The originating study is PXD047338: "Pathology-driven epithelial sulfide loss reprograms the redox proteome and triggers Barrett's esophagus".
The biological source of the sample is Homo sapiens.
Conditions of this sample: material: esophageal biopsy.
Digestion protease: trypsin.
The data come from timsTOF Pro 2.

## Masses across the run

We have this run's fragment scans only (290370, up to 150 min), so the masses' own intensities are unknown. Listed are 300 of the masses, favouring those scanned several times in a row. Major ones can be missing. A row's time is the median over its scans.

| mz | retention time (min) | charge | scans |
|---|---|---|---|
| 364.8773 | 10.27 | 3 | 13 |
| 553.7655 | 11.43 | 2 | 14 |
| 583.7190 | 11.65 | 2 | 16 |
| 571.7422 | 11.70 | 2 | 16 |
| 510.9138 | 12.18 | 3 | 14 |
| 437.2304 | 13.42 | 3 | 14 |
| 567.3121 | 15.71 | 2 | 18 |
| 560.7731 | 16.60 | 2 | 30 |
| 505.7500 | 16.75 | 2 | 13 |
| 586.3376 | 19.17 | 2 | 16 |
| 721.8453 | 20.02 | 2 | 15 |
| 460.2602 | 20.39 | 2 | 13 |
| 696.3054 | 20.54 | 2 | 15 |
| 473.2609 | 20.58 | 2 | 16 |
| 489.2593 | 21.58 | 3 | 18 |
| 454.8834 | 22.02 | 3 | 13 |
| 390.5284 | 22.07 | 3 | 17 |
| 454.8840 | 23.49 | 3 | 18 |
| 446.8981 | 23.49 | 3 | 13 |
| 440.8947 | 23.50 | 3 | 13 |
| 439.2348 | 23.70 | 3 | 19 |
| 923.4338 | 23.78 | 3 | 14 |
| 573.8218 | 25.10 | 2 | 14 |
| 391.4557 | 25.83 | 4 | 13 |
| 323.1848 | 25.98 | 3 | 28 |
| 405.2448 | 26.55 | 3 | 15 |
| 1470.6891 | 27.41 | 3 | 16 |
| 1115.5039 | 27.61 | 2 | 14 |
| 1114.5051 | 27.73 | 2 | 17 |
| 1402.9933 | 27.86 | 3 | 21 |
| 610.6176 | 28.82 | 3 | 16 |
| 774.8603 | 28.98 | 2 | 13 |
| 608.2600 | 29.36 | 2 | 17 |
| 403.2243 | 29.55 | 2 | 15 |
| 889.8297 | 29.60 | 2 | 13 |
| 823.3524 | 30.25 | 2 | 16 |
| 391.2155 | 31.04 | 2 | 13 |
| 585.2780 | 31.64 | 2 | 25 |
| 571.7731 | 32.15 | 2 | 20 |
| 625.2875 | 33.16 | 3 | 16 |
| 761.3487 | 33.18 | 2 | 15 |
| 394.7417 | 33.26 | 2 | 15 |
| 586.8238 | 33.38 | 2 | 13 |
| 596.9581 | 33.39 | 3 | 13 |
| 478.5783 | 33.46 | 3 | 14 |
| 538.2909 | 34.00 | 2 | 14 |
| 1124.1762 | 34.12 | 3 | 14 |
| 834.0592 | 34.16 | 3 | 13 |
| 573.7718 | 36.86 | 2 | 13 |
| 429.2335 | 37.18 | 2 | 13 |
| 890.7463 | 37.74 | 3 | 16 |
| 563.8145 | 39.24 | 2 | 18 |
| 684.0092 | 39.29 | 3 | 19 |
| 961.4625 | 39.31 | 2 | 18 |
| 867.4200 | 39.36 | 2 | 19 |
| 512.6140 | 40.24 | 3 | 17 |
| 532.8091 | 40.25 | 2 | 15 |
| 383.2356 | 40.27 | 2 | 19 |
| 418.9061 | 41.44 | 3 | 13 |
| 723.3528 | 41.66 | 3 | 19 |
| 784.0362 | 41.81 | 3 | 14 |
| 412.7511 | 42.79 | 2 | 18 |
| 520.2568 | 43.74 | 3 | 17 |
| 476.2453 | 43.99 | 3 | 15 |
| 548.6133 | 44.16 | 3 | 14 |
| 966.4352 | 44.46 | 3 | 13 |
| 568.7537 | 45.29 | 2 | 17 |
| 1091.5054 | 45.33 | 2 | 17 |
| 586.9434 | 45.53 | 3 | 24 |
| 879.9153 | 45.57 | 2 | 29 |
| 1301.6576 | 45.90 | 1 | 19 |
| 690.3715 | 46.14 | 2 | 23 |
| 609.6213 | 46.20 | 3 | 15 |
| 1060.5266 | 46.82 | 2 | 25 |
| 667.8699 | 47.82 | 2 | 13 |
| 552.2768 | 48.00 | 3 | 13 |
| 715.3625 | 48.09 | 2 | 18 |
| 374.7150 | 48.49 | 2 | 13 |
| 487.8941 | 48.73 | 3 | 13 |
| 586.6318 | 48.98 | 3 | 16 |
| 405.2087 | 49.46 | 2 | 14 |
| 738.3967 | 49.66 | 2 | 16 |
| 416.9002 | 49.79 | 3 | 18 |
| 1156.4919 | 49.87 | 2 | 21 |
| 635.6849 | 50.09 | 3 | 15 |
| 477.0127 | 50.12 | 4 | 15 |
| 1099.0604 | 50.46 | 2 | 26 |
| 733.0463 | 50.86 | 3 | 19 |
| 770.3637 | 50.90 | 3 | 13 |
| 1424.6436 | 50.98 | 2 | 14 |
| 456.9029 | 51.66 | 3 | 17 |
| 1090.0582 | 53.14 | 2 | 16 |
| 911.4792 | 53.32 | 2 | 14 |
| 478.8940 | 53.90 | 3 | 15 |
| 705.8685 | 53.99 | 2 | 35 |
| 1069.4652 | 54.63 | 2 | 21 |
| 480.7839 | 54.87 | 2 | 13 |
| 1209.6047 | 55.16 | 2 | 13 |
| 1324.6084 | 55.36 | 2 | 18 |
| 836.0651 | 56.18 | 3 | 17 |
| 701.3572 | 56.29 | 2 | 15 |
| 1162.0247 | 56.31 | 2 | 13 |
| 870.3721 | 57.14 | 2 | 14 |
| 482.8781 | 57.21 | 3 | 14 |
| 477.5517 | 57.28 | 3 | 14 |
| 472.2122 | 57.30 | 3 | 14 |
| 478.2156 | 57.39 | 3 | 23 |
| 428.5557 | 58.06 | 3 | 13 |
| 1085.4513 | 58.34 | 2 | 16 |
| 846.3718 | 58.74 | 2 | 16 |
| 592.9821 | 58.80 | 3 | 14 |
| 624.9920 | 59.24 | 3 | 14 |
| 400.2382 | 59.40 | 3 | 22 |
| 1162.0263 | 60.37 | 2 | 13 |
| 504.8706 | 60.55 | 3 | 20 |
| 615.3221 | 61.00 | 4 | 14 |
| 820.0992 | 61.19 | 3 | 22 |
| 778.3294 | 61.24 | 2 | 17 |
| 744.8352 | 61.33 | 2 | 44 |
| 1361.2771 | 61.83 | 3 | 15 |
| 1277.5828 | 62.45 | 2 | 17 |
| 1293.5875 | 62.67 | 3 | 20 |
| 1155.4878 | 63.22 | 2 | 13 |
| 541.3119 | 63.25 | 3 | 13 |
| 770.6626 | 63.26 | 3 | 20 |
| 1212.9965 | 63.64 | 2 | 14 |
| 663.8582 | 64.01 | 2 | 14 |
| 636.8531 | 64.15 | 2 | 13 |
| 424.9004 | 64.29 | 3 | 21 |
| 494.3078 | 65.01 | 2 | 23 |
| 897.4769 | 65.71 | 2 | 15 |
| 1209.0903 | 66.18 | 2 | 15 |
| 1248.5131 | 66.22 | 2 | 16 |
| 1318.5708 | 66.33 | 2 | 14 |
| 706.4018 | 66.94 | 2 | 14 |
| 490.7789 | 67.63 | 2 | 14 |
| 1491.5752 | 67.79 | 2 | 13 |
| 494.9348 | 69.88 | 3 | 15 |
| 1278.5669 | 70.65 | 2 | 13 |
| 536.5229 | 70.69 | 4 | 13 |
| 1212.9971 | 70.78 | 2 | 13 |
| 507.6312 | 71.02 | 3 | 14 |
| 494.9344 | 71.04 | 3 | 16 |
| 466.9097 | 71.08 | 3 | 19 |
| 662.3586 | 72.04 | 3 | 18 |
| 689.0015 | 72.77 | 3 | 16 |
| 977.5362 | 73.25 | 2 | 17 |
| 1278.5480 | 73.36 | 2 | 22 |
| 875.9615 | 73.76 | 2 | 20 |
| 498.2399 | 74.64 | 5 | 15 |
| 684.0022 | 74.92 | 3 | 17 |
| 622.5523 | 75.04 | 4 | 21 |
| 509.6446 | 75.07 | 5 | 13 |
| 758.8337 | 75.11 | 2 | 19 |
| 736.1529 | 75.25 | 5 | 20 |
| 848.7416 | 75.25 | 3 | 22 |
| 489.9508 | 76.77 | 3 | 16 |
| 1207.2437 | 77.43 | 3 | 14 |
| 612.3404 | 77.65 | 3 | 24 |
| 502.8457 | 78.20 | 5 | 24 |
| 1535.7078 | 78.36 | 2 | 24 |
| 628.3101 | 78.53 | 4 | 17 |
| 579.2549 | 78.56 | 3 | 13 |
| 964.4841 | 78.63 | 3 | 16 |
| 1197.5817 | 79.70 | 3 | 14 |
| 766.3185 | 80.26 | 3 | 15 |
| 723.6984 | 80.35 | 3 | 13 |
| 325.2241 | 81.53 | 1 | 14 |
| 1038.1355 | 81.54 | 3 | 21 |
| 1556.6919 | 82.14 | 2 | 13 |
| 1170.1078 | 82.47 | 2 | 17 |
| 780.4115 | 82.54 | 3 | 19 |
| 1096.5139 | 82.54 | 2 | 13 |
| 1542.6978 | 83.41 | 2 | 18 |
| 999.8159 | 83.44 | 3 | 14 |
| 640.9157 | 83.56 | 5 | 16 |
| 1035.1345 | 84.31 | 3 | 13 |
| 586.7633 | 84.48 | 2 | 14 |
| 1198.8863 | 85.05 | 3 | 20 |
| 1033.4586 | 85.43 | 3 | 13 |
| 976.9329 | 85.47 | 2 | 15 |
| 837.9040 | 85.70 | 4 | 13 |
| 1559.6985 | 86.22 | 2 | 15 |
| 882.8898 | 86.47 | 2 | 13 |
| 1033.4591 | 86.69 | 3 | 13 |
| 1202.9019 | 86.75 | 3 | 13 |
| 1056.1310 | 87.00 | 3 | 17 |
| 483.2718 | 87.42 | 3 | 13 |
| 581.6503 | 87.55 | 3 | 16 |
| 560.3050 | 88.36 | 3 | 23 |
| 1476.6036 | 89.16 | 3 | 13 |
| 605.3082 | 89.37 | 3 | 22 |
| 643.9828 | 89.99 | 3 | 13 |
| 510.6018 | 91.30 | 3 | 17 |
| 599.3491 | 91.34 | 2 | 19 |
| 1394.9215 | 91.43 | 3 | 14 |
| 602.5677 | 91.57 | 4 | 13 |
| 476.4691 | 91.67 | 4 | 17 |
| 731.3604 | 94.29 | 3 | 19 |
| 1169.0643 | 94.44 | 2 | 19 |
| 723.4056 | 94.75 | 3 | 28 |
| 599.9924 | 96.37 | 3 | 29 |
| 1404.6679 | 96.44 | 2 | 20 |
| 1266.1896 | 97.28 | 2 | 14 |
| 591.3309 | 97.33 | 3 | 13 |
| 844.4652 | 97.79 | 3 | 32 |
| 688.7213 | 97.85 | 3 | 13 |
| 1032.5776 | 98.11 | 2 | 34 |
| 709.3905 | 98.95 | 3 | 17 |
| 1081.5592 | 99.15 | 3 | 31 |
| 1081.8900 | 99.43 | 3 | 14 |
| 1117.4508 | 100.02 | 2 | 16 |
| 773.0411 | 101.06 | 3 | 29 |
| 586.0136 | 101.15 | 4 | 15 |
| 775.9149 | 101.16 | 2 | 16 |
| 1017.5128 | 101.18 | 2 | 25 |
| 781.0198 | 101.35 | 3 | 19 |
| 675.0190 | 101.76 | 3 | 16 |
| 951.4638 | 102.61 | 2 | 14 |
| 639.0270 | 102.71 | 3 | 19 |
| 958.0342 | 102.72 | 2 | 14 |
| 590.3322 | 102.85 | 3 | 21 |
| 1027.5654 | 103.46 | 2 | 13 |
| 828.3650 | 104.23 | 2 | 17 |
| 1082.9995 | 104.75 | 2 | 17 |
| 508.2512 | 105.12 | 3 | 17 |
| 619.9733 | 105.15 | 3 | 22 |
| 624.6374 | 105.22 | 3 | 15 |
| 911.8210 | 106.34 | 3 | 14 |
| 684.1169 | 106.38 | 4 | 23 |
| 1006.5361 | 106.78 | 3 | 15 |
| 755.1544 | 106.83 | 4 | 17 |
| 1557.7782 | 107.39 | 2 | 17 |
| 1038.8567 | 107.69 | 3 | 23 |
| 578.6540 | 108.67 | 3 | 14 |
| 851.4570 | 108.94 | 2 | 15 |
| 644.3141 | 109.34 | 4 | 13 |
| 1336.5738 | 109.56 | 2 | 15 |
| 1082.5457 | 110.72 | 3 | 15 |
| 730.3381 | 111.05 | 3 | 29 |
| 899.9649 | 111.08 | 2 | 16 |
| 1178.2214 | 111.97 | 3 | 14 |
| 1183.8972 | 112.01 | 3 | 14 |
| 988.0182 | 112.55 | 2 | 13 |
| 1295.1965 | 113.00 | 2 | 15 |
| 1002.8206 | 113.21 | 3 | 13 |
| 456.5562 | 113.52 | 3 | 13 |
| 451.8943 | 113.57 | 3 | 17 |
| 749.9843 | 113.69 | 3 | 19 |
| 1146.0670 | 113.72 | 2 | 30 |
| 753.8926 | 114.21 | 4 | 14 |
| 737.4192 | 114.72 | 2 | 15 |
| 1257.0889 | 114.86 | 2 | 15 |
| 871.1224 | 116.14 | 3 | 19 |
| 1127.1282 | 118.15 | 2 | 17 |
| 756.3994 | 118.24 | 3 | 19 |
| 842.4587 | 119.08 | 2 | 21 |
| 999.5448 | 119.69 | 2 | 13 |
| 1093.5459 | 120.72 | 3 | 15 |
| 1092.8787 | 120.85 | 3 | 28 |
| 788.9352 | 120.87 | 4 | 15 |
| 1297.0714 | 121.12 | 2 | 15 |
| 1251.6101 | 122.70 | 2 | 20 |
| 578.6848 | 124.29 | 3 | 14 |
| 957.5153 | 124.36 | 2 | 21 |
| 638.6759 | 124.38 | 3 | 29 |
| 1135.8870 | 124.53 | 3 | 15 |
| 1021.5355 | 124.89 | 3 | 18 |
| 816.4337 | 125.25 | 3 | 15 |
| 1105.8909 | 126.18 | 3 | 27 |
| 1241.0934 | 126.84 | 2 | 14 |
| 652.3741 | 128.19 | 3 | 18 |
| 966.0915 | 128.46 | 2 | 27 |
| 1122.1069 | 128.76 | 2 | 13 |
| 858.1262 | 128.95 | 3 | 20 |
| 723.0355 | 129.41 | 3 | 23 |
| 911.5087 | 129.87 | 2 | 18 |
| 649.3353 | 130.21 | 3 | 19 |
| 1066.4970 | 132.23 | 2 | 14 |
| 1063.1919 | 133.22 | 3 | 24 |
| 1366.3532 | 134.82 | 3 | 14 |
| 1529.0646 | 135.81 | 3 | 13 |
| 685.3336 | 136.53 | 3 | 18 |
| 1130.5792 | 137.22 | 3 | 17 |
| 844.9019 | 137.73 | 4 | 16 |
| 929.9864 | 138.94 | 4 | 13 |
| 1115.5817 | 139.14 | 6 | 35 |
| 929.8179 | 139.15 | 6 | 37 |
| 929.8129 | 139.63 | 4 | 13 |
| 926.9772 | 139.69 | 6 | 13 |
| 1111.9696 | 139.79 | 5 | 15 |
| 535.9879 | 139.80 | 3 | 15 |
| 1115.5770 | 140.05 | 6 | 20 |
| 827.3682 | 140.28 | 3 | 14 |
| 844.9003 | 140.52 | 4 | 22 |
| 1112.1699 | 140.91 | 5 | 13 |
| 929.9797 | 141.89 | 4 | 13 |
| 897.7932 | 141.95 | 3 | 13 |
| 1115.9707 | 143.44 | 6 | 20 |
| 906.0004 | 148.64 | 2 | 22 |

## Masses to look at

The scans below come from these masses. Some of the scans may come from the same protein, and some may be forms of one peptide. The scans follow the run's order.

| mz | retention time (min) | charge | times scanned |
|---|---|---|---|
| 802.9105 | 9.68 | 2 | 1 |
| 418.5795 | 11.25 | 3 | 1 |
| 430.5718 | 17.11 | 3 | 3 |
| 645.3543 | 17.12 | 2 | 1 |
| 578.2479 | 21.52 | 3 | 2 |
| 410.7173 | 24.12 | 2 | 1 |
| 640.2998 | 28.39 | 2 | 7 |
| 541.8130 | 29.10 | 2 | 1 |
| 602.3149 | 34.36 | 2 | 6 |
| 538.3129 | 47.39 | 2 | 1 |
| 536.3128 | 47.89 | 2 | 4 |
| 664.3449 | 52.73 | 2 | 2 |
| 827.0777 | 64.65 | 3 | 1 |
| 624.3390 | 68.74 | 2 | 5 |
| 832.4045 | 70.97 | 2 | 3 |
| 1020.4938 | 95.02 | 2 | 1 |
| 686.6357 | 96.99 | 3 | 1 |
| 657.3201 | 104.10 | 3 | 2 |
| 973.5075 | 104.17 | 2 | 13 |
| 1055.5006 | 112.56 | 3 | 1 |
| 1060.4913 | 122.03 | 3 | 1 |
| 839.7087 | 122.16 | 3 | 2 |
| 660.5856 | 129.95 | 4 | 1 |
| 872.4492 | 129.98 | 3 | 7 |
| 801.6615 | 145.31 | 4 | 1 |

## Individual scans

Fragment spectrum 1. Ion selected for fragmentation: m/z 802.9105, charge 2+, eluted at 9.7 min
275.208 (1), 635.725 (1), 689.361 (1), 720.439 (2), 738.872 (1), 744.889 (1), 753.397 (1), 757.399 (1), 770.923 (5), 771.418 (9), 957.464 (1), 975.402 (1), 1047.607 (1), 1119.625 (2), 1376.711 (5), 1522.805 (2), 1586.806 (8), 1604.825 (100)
Peaks accounted for: 275.21 [y2], 1047.61 [y9], 1376.71 [y12], 753.40 [y13++], 770.92 [prec-CH4SO++], 1604.83 [prec], 771.42 [prec-CH4SO++ M+1]
Interpretation: VEEEAAQKNM(ox)ALKK 0.90

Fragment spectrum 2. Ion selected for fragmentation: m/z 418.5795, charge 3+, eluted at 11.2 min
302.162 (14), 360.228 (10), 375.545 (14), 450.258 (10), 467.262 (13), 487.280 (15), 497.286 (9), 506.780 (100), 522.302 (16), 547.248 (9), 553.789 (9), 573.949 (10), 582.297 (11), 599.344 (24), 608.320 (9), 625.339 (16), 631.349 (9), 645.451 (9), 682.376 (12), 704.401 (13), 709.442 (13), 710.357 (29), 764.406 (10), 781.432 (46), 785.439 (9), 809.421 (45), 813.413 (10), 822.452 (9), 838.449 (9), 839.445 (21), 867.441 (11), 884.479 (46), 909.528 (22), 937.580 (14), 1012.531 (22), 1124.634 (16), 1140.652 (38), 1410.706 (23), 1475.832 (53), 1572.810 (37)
Peaks accounted for: 360.23 [y4], 599.34 [y7], 884.48 [y9], 506.78 [y11++], 1140.65 [y12], 467.26 [b10-H2O++]
Interpretation: LKGAERPAAGVGK 0.90

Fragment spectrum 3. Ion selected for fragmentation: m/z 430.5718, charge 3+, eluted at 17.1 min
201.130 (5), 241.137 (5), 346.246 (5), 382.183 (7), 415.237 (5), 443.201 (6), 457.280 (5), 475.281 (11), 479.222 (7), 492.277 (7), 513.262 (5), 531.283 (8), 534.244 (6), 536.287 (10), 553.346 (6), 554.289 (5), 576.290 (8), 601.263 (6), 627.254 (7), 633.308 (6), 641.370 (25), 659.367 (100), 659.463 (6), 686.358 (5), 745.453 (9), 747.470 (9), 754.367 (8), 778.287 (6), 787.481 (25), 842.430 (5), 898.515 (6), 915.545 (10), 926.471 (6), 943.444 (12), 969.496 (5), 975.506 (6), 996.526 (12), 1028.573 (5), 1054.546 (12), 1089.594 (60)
Peaks accounted for: 475.28 [y5], 659.37 [y7], 787.48 [y8], 1089.59 [y11], 457.28 [y5-H2O], 641.37 [y7-H2O], 898.52 [y9-NH3], 536.29 [y11-H2O++], 513.26 [b11-NH3++]
Interpretation: SLSSQKPSVGATK 0.90

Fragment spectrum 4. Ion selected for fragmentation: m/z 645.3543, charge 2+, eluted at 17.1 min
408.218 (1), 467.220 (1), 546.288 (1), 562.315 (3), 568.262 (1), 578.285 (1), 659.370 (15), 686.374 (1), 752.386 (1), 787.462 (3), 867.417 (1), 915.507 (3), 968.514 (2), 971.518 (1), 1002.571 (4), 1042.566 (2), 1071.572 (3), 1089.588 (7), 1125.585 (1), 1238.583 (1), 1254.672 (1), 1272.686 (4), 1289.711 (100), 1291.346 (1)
Peaks accounted for: 562.32 [y6], 659.37 [y7], 787.46 [y8], 1002.57 [y10], 1089.59 [y11], 408.22 [b8++], 971.52 [b10], 1042.57 [b11], 1071.57 [y11-H2O], 1125.59 [b12-H2O], 1289.71 [prec]
Interpretation: SLSSQKPSVGATK 0.99

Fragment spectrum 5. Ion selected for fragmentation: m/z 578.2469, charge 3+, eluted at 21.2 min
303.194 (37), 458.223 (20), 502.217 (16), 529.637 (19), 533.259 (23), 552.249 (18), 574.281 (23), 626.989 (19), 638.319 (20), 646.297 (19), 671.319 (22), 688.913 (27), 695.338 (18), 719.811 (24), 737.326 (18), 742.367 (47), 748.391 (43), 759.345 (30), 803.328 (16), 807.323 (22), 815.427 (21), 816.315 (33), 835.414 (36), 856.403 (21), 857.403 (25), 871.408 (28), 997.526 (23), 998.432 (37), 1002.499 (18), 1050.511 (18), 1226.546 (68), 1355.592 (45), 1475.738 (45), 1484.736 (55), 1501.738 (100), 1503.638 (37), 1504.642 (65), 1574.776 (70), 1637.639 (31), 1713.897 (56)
Peaks accounted for: 533.26 [y5], 748.39 [y7], 835.41 [y8], 998.43 [y9], 1226.55 [y11], 1355.59 [y12], 807.32 [y14-H2O++], 458.22 [int(KDDV)]
Interpretation: TEM(ox)EDLM(diox)SSKDDVGK 0.40; or another sequence or form 0.60

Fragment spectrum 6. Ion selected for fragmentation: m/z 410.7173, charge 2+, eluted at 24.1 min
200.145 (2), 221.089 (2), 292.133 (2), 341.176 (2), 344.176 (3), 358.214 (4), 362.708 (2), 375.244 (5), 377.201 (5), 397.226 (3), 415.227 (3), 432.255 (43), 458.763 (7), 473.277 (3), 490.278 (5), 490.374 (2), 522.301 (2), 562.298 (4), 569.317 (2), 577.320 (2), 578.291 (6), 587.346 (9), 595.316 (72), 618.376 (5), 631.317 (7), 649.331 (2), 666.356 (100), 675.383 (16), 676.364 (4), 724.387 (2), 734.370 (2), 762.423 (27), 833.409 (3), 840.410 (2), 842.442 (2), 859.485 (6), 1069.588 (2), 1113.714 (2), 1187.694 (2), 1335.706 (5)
Peaks accounted for: 432.26 [y4], 595.32 [y5], 666.36 [y6], 358.21 [y3-NH3], 415.23 [y4-NH3], 577.32 [y5-H2O], 578.29 [y5-NH3], 649.33 [y6-NH3]
Interpretation: GPAYGLSR 0.90

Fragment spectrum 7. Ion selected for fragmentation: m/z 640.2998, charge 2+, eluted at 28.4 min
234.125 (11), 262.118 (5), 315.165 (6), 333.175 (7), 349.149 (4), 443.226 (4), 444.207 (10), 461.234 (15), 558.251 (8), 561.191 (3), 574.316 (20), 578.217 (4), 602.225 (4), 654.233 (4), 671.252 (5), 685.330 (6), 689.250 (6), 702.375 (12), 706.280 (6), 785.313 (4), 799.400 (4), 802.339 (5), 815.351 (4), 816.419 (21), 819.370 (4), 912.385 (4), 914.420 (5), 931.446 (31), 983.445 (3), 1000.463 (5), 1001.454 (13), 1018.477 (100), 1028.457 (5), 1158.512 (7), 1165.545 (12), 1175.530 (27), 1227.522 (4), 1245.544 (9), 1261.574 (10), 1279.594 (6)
Peaks accounted for: 333.18 [y3], 461.23 [y4], 574.32 [y5], 702.38 [y6], 816.42 [y7], 931.45 [y8], 1018.48 [y9], 1165.55 [y10], 262.12 [b2], 349.15 [b3], 578.22 [b5], 706.28 [b6], 315.17 [y3-H2O], 443.23 [y4-H2O], 444.21 [y4-NH3], 799.40 [y7-NH3], 914.42 [y8-NH3], 1000.46 [y9-H2O], 1001.45 [y9-NH3], 561.19 [b5-NH3], 689.25 [b6-NH3], 802.34 [b7-NH3], 234.13 [a2], 1279.59 [prec]
Interpretation: NFSDNQLQEGK 0.99

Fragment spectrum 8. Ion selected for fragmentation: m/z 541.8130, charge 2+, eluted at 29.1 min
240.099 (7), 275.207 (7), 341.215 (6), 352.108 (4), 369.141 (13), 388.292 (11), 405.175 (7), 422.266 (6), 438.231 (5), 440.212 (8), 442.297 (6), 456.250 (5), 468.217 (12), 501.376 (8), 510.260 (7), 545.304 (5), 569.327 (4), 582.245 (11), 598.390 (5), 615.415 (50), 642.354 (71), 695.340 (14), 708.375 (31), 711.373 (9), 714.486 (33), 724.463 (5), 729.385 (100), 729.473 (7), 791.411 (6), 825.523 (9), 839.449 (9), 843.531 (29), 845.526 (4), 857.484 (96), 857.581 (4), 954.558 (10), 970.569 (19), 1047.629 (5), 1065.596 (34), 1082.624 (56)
Peaks accounted for: 275.21 [y2], 388.29 [y3], 501.38 [y4], 615.42 [y5], 714.49 [y6], 843.53 [y7], 422.27 [y7++], 240.10 [b2], 369.14 [b3], 468.22 [b4], 582.25 [b5], 695.34 [b6], 598.39 [y5-NH3], 825.52 [y7-H2O], 954.56 [y8-NH3], 352.11 [b3-NH3], 440.21 [a4], 1082.62 [prec]
Interpretation: (pyro)-EQEVNILKK 0.75; or another sequence or form 0.25

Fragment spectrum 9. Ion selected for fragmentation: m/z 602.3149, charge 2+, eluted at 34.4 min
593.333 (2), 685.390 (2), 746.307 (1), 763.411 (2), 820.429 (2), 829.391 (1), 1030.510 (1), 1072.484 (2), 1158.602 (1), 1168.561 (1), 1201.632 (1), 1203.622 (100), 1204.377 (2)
Peaks accounted for: 763.41 [y7], 820.43 [y8], 829.39 [b8], 1203.62 [prec]
Interpretation: (ac)-ANRGPAYGLSR 0.90

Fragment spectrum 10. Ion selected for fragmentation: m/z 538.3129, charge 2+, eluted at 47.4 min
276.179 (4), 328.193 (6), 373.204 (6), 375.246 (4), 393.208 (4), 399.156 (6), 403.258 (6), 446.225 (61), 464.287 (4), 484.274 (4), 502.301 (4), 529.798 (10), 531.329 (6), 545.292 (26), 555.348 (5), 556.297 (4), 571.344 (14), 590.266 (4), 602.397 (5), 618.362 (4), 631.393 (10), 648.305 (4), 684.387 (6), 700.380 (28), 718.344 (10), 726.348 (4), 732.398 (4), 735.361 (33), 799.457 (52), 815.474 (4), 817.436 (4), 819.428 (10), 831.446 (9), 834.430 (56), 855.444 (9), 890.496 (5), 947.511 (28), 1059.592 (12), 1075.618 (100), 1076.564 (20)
Peaks accounted for: 446.23 [y4], 545.29 [y5], 735.36 [y6], 834.43 [y7], 947.51 [y8], 531.33 [b4], 718.34 [y6-NH3], 529.80 [prec-NH3++], 502.30 [int(LVW(kyn)V)]
Interpretation: KLVW(kyn)VPSDK 0.90

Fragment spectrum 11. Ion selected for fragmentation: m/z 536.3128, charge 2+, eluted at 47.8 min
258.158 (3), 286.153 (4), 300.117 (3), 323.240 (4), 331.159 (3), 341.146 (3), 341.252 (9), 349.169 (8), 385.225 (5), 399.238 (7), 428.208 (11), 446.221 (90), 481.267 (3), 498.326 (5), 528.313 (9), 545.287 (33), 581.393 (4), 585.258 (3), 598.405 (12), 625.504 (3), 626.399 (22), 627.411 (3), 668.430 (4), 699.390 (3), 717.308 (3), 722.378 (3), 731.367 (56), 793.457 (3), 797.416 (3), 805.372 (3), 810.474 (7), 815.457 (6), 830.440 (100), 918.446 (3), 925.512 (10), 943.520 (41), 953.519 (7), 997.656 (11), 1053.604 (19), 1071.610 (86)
Compared with scan 10, the neutral mass is about 4.00 Da lighter. Recurring here: that scan's y4 and y5. Shifted by that mass: scan 10's y6 to 731.37, y7 to 830.44, y8 to 943.52.
Peaks accounted for: 349.17 [y3], 446.22 [y4], 545.29 [y5], 731.37 [y6], 830.44 [y7], 943.52 [y8], 341.25 [b3], 626.40 [b5], 810.47 [b7], 925.51 [b8], 331.16 [y3-H2O], 428.21 [y4-H2O], 323.24 [b3-H2O], 793.46 [b7-NH3], 598.41 [a5], 1071.61 [prec], 258.16 [int(VW-CO)], 286.15 [int(VW)], 300.12 [int(PSD)], 399.24 [int(LVW)]
Interpretation: KLVWVPSDK 0.99

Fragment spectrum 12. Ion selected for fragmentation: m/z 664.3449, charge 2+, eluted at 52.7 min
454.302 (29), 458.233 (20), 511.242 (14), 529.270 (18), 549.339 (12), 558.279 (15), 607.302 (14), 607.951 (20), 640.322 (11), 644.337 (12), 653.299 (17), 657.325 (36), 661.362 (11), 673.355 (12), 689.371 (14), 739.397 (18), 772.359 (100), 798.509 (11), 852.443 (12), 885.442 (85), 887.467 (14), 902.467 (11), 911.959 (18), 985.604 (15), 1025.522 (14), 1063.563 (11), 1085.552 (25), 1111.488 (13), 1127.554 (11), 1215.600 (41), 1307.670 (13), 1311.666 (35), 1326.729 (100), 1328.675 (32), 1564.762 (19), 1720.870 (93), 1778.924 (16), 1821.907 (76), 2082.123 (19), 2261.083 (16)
Peaks accounted for: 458.23 [y4], 529.27 [y5], 657.33 [y6], 772.36 [y7], 885.44 [y8], 1127.55 [y10], 852.44 [b8-H2O]
Interpretation: LSELLDQAPEGR 0.99

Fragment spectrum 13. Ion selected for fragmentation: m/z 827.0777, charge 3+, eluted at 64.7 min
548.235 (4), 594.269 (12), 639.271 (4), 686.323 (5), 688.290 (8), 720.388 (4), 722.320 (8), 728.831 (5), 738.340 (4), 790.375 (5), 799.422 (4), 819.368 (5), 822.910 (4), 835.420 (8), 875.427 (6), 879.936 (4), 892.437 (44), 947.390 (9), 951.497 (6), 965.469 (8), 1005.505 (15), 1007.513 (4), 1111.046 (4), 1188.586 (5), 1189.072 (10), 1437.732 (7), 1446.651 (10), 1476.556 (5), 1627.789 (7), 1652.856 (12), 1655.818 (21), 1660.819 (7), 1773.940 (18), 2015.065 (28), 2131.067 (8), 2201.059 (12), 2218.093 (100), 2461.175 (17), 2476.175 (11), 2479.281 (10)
Relative to scan 7, this peptide measures about 1199.63 Da heavier. Shifted by that mass: that scan's y5 to 1773.94 (y16 here), y8 to 2131.07 (y19 here), y9 to 2218.09 (y20 here).
Peaks accounted for: 594.27 [y5], 722.32 [y6], 835.42 [y7], 892.44 [y8], 1005.51 [y9], 1660.82 [y15], 1773.94 [y16], 951.50 [y17++], 2131.07 [y19], 2218.09 [y20], 819.37 [b7], 822.91 [b15++], 2201.06 [y20-NH3], 1627.79 [b15-NH3]
Interpretation: NFSDNQLQEGKNVIGLQM(ox)GTNR 0.90

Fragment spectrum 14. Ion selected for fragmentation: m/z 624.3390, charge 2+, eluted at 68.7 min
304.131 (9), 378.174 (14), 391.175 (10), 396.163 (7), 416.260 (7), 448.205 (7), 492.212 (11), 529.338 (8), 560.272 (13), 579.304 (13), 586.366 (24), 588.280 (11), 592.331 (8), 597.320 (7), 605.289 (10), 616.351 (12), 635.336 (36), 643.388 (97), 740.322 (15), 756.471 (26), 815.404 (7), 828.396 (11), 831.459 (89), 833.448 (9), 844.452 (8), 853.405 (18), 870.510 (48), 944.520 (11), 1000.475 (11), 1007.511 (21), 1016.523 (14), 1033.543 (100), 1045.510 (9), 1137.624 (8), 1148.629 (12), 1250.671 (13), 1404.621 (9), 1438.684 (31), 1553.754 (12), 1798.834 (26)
Peaks accounted for: 416.26 [y4], 529.34 [y5], 586.37 [y6], 643.39 [y7], 756.47 [y8], 870.51 [y9], 1033.54 [y10], 492.21 [b4], 605.29 [b5], 1016.52 [y10-NH3], 815.40 [b8-NH3]
Interpretation: TLM(diox)NLGGLAVAR 0.90

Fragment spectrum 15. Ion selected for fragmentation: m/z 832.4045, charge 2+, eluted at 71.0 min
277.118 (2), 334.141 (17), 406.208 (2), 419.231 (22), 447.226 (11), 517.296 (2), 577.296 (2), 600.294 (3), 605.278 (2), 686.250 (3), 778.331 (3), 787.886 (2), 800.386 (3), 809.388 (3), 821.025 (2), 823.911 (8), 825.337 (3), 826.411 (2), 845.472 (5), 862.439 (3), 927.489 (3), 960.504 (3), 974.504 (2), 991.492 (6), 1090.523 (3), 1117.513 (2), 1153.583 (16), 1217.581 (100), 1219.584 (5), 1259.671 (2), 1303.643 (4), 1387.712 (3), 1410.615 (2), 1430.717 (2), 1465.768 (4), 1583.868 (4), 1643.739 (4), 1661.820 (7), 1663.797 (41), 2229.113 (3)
Peaks accounted for: 862.44 [y7], 991.49 [y8], 1217.58 [y10], 1387.71 [y12], 277.12 [b2], 334.14 [b3], 447.23 [b4], 927.49 [y8-CH4SO], 1153.58 [y10-CH4SO], 600.29 [y10-H2O++], 419.23 [a4], 1663.80 [prec]
Interpretation: IM(diox)GIPEEEQM(ox)GLLR 0.40; or another sequence or form 0.60

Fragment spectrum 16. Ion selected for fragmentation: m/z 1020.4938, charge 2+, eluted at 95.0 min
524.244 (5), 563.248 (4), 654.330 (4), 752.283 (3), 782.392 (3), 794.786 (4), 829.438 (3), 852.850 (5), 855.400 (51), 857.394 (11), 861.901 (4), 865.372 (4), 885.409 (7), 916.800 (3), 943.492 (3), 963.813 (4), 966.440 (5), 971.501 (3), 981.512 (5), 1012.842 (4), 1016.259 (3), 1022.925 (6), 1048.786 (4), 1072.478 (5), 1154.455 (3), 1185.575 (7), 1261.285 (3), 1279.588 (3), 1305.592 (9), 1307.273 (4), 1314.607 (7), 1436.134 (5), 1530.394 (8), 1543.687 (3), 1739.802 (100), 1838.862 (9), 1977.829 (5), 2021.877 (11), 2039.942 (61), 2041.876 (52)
Peaks accounted for: 524.24 [y4], 855.40 [y7], 1543.69 [y13], 1739.80 [y15], 1838.86 [y16], 1072.48 [b10], 1185.58 [b11], 861.90 [y15-NH3++], 2039.94 [prec]
Interpretation: SNVPVETTDEIPFSFSDR 0.90

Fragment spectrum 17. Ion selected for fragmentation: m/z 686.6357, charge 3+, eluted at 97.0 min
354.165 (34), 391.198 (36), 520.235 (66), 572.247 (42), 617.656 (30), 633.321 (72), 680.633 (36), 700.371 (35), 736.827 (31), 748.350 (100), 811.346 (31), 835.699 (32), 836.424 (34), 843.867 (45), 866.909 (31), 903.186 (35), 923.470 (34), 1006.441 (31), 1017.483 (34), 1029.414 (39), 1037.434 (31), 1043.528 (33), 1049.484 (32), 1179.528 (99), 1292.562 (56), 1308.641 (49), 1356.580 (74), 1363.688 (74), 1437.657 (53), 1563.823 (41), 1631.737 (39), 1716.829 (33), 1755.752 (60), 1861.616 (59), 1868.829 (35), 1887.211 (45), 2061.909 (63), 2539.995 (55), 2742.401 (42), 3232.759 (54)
Peaks accounted for: 391.20 [y3], 520.24 [y4], 633.32 [y5], 748.35 [y6], 1029.41 [y8], 843.87 [y14++], 354.17 [b3-H2O], 1292.56 [b11-H2O], 680.63 [prec-H2O+++]
Interpretation: ELESQISELQEDLESER with an aluminium ion in place of three protons (+23.958 Da) (unlocalised) 0.40; or another sequence or form 0.60

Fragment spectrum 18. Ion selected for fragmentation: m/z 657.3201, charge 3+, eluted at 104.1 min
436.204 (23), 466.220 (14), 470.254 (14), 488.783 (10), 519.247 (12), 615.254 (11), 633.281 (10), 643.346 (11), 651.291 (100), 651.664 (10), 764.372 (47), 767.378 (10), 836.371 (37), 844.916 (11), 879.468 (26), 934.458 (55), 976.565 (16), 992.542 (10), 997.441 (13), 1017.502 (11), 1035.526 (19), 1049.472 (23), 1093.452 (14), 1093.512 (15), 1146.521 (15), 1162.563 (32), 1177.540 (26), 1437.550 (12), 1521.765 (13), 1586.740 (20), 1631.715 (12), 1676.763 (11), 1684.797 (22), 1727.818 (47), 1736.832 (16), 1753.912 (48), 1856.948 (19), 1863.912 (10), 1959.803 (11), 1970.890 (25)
Peaks accounted for: 436.20 [y4], 651.29 [y6], 764.37 [y7], 1035.53 [y10], 470.25 [b4], 836.37 [b7], 1093.51 [b10], 1736.83 [b16], 633.28 [y6-H2O], 1017.50 [y10-H2O], 651.66 [prec-NH3+++]
Interpretation: LQVELDNVTGLLSQSDSK, carrying an aluminium ion in place of three protons (+23.958 Da) at an undetermined site 0.40; or another sequence or form 0.60

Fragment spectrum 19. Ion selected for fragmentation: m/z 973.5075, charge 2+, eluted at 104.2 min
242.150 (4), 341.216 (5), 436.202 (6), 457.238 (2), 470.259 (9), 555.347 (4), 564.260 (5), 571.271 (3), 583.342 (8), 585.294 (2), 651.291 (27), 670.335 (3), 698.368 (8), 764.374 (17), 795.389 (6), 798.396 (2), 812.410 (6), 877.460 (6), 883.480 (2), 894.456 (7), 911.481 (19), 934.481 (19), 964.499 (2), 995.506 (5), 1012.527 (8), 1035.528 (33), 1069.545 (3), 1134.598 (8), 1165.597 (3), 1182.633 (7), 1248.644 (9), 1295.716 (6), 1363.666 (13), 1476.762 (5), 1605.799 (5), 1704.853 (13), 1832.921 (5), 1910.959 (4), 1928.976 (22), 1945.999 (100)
Peaks accounted for: 436.20 [y4], 564.26 [y5], 651.29 [y6], 764.37 [y7], 877.46 [y8], 934.48 [y9], 1035.53 [y10], 1134.60 [y11], 1248.64 [y12], 1363.67 [y13], 1476.76 [y14], 1605.80 [y15], 1704.85 [y16], 1832.92 [y17], 242.15 [b2], 341.22 [b3], 470.26 [b4], 583.34 [b5], 698.37 [b6], 812.41 [b7], 911.48 [b8], 1012.53 [b9], 1069.55 [b10], 1182.63 [b11], 1295.72 [b12], 795.39 [b7-NH3], 894.46 [b8-NH3], 995.51 [b9-NH3], 1165.60 [b11-NH3], 555.35 [a5], 883.48 [a8], 964.50 [prec-H2O++], 1946.00 [prec]
Interpretation: LQVELDNVTGLLSQSDSK 0.99

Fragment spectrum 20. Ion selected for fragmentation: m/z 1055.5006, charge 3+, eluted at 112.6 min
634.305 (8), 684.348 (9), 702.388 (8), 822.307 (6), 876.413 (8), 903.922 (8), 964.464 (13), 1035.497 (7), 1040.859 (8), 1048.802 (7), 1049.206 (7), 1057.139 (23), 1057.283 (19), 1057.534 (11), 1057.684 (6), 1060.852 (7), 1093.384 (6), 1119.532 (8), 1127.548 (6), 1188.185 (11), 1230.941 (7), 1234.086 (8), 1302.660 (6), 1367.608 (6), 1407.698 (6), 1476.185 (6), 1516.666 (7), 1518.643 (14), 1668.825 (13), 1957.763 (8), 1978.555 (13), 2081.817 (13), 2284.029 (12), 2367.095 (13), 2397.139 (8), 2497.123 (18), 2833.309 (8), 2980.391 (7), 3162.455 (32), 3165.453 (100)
Peaks accounted for: 634.31 [y6], 1119.53 [y10], 2833.31 [y24-NH3]
Interpretation: ALEQQVEEM(ox)KTQLEELEDELQATEDAK via the M+1 peak 0.30; or another sequence or form 0.70

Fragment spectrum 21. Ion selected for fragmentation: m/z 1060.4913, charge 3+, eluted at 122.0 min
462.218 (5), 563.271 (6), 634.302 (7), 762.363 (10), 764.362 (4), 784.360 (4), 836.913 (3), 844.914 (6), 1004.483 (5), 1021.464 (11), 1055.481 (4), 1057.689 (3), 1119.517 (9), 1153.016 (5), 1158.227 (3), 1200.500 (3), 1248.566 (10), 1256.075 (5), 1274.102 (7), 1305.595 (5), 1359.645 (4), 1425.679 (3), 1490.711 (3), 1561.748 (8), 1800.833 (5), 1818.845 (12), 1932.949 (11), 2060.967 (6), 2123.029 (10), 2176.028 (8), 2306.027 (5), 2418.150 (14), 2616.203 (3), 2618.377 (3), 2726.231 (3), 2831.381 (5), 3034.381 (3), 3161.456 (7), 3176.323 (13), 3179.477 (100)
Peaks accounted for: 462.22 [y4], 563.27 [y5], 634.30 [y6], 762.36 [y7], 1004.48 [y9], 1119.52 [y10], 1248.57 [y11], 1490.71 [y13], 1256.08 [y21++], 1305.60 [y22++], 1818.85 [b15], 2060.97 [b17], 2176.03 [b18], 1153.02 [b19++], 2418.15 [b20], 1359.65 [b23++], 1800.83 [b15-H2O], 3179.48 [prec]
Interpretation: ALEQQVEEM(diox)KTQLEELEDELQATEDAK 0.35; or another sequence or form 0.65

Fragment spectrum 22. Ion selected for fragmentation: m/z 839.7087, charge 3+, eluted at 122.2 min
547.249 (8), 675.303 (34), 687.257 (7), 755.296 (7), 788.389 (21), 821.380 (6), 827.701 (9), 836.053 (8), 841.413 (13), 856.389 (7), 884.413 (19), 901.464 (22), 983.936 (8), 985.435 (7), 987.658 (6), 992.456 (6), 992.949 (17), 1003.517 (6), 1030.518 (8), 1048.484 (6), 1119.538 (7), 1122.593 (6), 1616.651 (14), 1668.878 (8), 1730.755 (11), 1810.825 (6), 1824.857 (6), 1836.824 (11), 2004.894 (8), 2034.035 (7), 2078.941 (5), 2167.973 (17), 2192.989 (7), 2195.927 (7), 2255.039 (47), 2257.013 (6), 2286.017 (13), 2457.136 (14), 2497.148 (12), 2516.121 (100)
Peaks accounted for: 547.25 [y4], 675.30 [y5], 788.39 [y6], 901.46 [y7], 1030.52 [y8], 884.41 [y14++], 992.46 [y16++], 2167.97 [y18], 2255.04 [y19], 1119.54 [b10], 1616.65 [b14], 1836.82 [y15-H2O], 983.94 [y16-NH3++], 2078.94 [y17-H2O], 1824.86 [b16-H2O]
Interpretation: DFSALESQLQDTQELLQEENR with an aluminium ion in place of three protons (+23.958 Da); the site is not settled 0.90

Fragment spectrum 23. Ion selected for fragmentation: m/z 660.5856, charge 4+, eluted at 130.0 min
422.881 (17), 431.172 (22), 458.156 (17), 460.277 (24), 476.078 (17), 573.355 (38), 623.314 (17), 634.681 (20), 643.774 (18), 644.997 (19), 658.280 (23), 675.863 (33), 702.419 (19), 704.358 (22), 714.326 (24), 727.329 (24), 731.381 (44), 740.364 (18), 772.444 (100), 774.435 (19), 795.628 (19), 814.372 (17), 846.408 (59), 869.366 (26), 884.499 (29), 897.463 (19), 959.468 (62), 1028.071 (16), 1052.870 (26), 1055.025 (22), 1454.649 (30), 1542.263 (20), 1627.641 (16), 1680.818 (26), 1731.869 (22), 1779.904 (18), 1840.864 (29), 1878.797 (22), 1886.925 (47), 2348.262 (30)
Peaks accounted for: 460.28 [y4], 573.36 [y5], 772.44 [y7], 675.86 [y12++], 1680.82 [y15], 897.46 [y16++], 959.47 [b9], 731.38 [y13-NH3++], 714.33 [b7-NH3]
Interpretation: KLEGDSTDLSDQIAELQAQIAELK and an aluminium ion in place of three protons (+23.958 Da), position not fixed by the fragments 0.40; or another sequence or form 0.60

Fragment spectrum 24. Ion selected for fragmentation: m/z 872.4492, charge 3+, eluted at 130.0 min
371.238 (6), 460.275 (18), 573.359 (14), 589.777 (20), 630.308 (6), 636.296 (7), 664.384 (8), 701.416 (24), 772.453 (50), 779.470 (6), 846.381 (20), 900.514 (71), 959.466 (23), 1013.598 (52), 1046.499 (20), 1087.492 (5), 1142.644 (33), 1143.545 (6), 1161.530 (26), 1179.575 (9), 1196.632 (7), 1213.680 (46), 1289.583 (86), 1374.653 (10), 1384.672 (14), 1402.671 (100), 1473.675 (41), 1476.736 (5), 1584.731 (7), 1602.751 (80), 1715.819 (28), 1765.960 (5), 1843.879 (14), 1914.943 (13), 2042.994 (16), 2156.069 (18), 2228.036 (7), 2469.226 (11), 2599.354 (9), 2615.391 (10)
Peaks accounted for: 460.28 [y4], 573.36 [y5], 701.42 [y6], 772.45 [y7], 900.51 [y8], 1013.60 [y9], 1142.64 [y10], 1213.68 [y11], 630.31 [b6], 846.38 [b8], 959.47 [b9], 1046.50 [b10], 1161.53 [b11], 1289.58 [b12], 1402.67 [b13], 1602.75 [b15], 1715.82 [b16], 1843.88 [b17], 1914.94 [b18], 2042.99 [b19], 2156.07 [b20], 2469.23 [b23], 1196.63 [y11-NH3], 636.30 [b12-H2O++], 1384.67 [b13-H2O], 1584.73 [b15-H2O]
Interpretation: KLEGDSTDLSDQIAELQAQIAELK 0.99

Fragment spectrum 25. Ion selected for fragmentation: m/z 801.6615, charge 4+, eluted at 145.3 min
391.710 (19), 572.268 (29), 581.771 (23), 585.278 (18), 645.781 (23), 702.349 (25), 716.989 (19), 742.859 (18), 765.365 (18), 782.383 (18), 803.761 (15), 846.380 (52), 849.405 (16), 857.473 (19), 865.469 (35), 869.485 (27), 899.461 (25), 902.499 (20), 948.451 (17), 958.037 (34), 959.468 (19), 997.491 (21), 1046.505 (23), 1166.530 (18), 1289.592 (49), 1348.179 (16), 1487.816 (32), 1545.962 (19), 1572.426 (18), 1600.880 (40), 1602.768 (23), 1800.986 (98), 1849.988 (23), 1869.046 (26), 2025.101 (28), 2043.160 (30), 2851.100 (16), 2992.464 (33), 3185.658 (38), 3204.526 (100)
Peaks accounted for: 1487.82 [y13], 1600.88 [y14], 865.47 [y15++], 1800.99 [y16], 846.38 [b8], 959.47 [b9], 1046.51 [b10], 1289.59 [b12], 1602.77 [b15], 2025.10 [y18-NH3], 572.27 [b11-H2O++], 849.41 [b16-H2O++]
Interpretation: KLEGDSTDLSDQIAELQAQIAELKM(ox)QLAK via the M+1 peak 0.70; or KLEGDSTDLSDQ(deam)IAELQAQIAELKM(ox)QLAK 0.10; or another sequence or form 0.20
Deamidation and a 13C precursor both add about 1 Da.

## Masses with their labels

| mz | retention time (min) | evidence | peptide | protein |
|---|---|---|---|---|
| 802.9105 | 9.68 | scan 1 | VEEEAAQKNM(ox)ALKK | MYH9 |
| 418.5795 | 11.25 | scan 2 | LKGAERPAAGVGK | MAST4 |
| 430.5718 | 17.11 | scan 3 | SLSSQKPSVGATK | MAST4 |
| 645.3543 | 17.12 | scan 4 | SLSSQKPSVGATK | MAST4 |
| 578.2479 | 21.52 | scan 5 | TEM(ox)EDLM(diox)SSKDDVGK (only a guess) | MYH9, if the peptide is right |
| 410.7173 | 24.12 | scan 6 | GPAYGLSR | TAGLN2 |
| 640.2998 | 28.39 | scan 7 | NFSDNQLQEGK | TAGLN2 |
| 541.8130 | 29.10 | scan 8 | (pyro)-EQEVNILKK (uncertain) | MYH9, if the peptide is right |
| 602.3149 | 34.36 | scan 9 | (ac)-ANRGPAYGLSR | TAGLN2 |
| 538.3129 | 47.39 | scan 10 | KLVW(kyn)VPSDK | MYH9 |
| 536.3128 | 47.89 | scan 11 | KLVWVPSDK | MYH9 |
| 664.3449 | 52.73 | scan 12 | LSELLDQAPEGR | MALT1 |
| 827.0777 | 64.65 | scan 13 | NFSDNQLQEGKNVIGLQM(ox)GTNR | TAGLN2 |
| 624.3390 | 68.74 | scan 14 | TLM(diox)NLGGLAVAR | TAGLN2 |
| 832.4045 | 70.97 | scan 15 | IM(diox)GIPEEEQM(ox)GLLR (only a guess) | MYH9, if the peptide is right |
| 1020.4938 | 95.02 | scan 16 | SNVPVETTDEIPFSFSDR | MALT1 |
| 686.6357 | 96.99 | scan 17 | ELESQISELQEDLESER plus an aluminium ion in place of three protons (+23.958 Da), site not determined (only a guess) | MYH9, if the peptide is right |
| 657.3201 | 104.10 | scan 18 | LQVELDNVTGLLSQSDSK, carrying an aluminium ion in place of three protons (+23.958 Da) at an undetermined site (only a guess) | MYH9, if the peptide is right |
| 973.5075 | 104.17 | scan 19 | LQVELDNVTGLLSQSDSK | MYH9 |
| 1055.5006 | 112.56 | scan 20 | ALEQQVEEM(ox)KTQLEELEDELQATEDAK via the M+1 peak (only a guess) | MYH9, if the peptide is right |
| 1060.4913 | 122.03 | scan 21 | ALEQQVEEM(diox)KTQLEELEDELQATEDAK (only a guess) | MYH9, if the peptide is right |
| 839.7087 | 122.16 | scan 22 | DFSALESQLQDTQELLQEENR and an aluminium ion in place of three protons (+23.958 Da), position not fixed by the fragments | MYH9 |
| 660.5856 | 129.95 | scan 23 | KLEGDSTDLSDQIAELQAQIAELK plus an aluminium ion in place of three protons (+23.958 Da), site not determined (only a guess) | MYH9, if the peptide is right |
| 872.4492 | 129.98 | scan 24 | KLEGDSTDLSDQIAELQAQIAELK | MYH9 |
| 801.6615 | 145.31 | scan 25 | KLEGDSTDLSDQIAELQAQIAELKM(ox)QLAK via the M+1 peak (uncertain) | MYH9, if the peptide is right |

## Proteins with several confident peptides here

- Scans 1, 10, 11, 19, 22 and 24: 5 peptides of Myosin-9 (MYH9, P35579). These scans cover residues 30-38, 1052-1075, 1092-1105, 1278-1295 and 1302-1322 of its 1960 residues. Scans 5, 8, 15, 17, 18, 20, 21, 23 and 25 may belong here too.
- Scans 2, 3 and 4: 2 peptides of Microtubule-associated serine/threonine-protein kinase 4 (MAST4, O15021). These scans cover residues 2211-2223 and 2400-2412 of its 2623 residues.
- Scans 6, 7, 9, 13 and 14: 5 peptides of Transgelin-2 (TAGLN2, P37802). These scans cover residues 2-12, 128-139 and 161-182 of its 199 residues.
- Scans 12 and 16: 2 peptides of Mucosa-associated lymphoid tissue lymphoma translocation protein 1 (MALT1, Q9UDY8). These scans cover residues 41-52 and 801-818 of its 824 residues.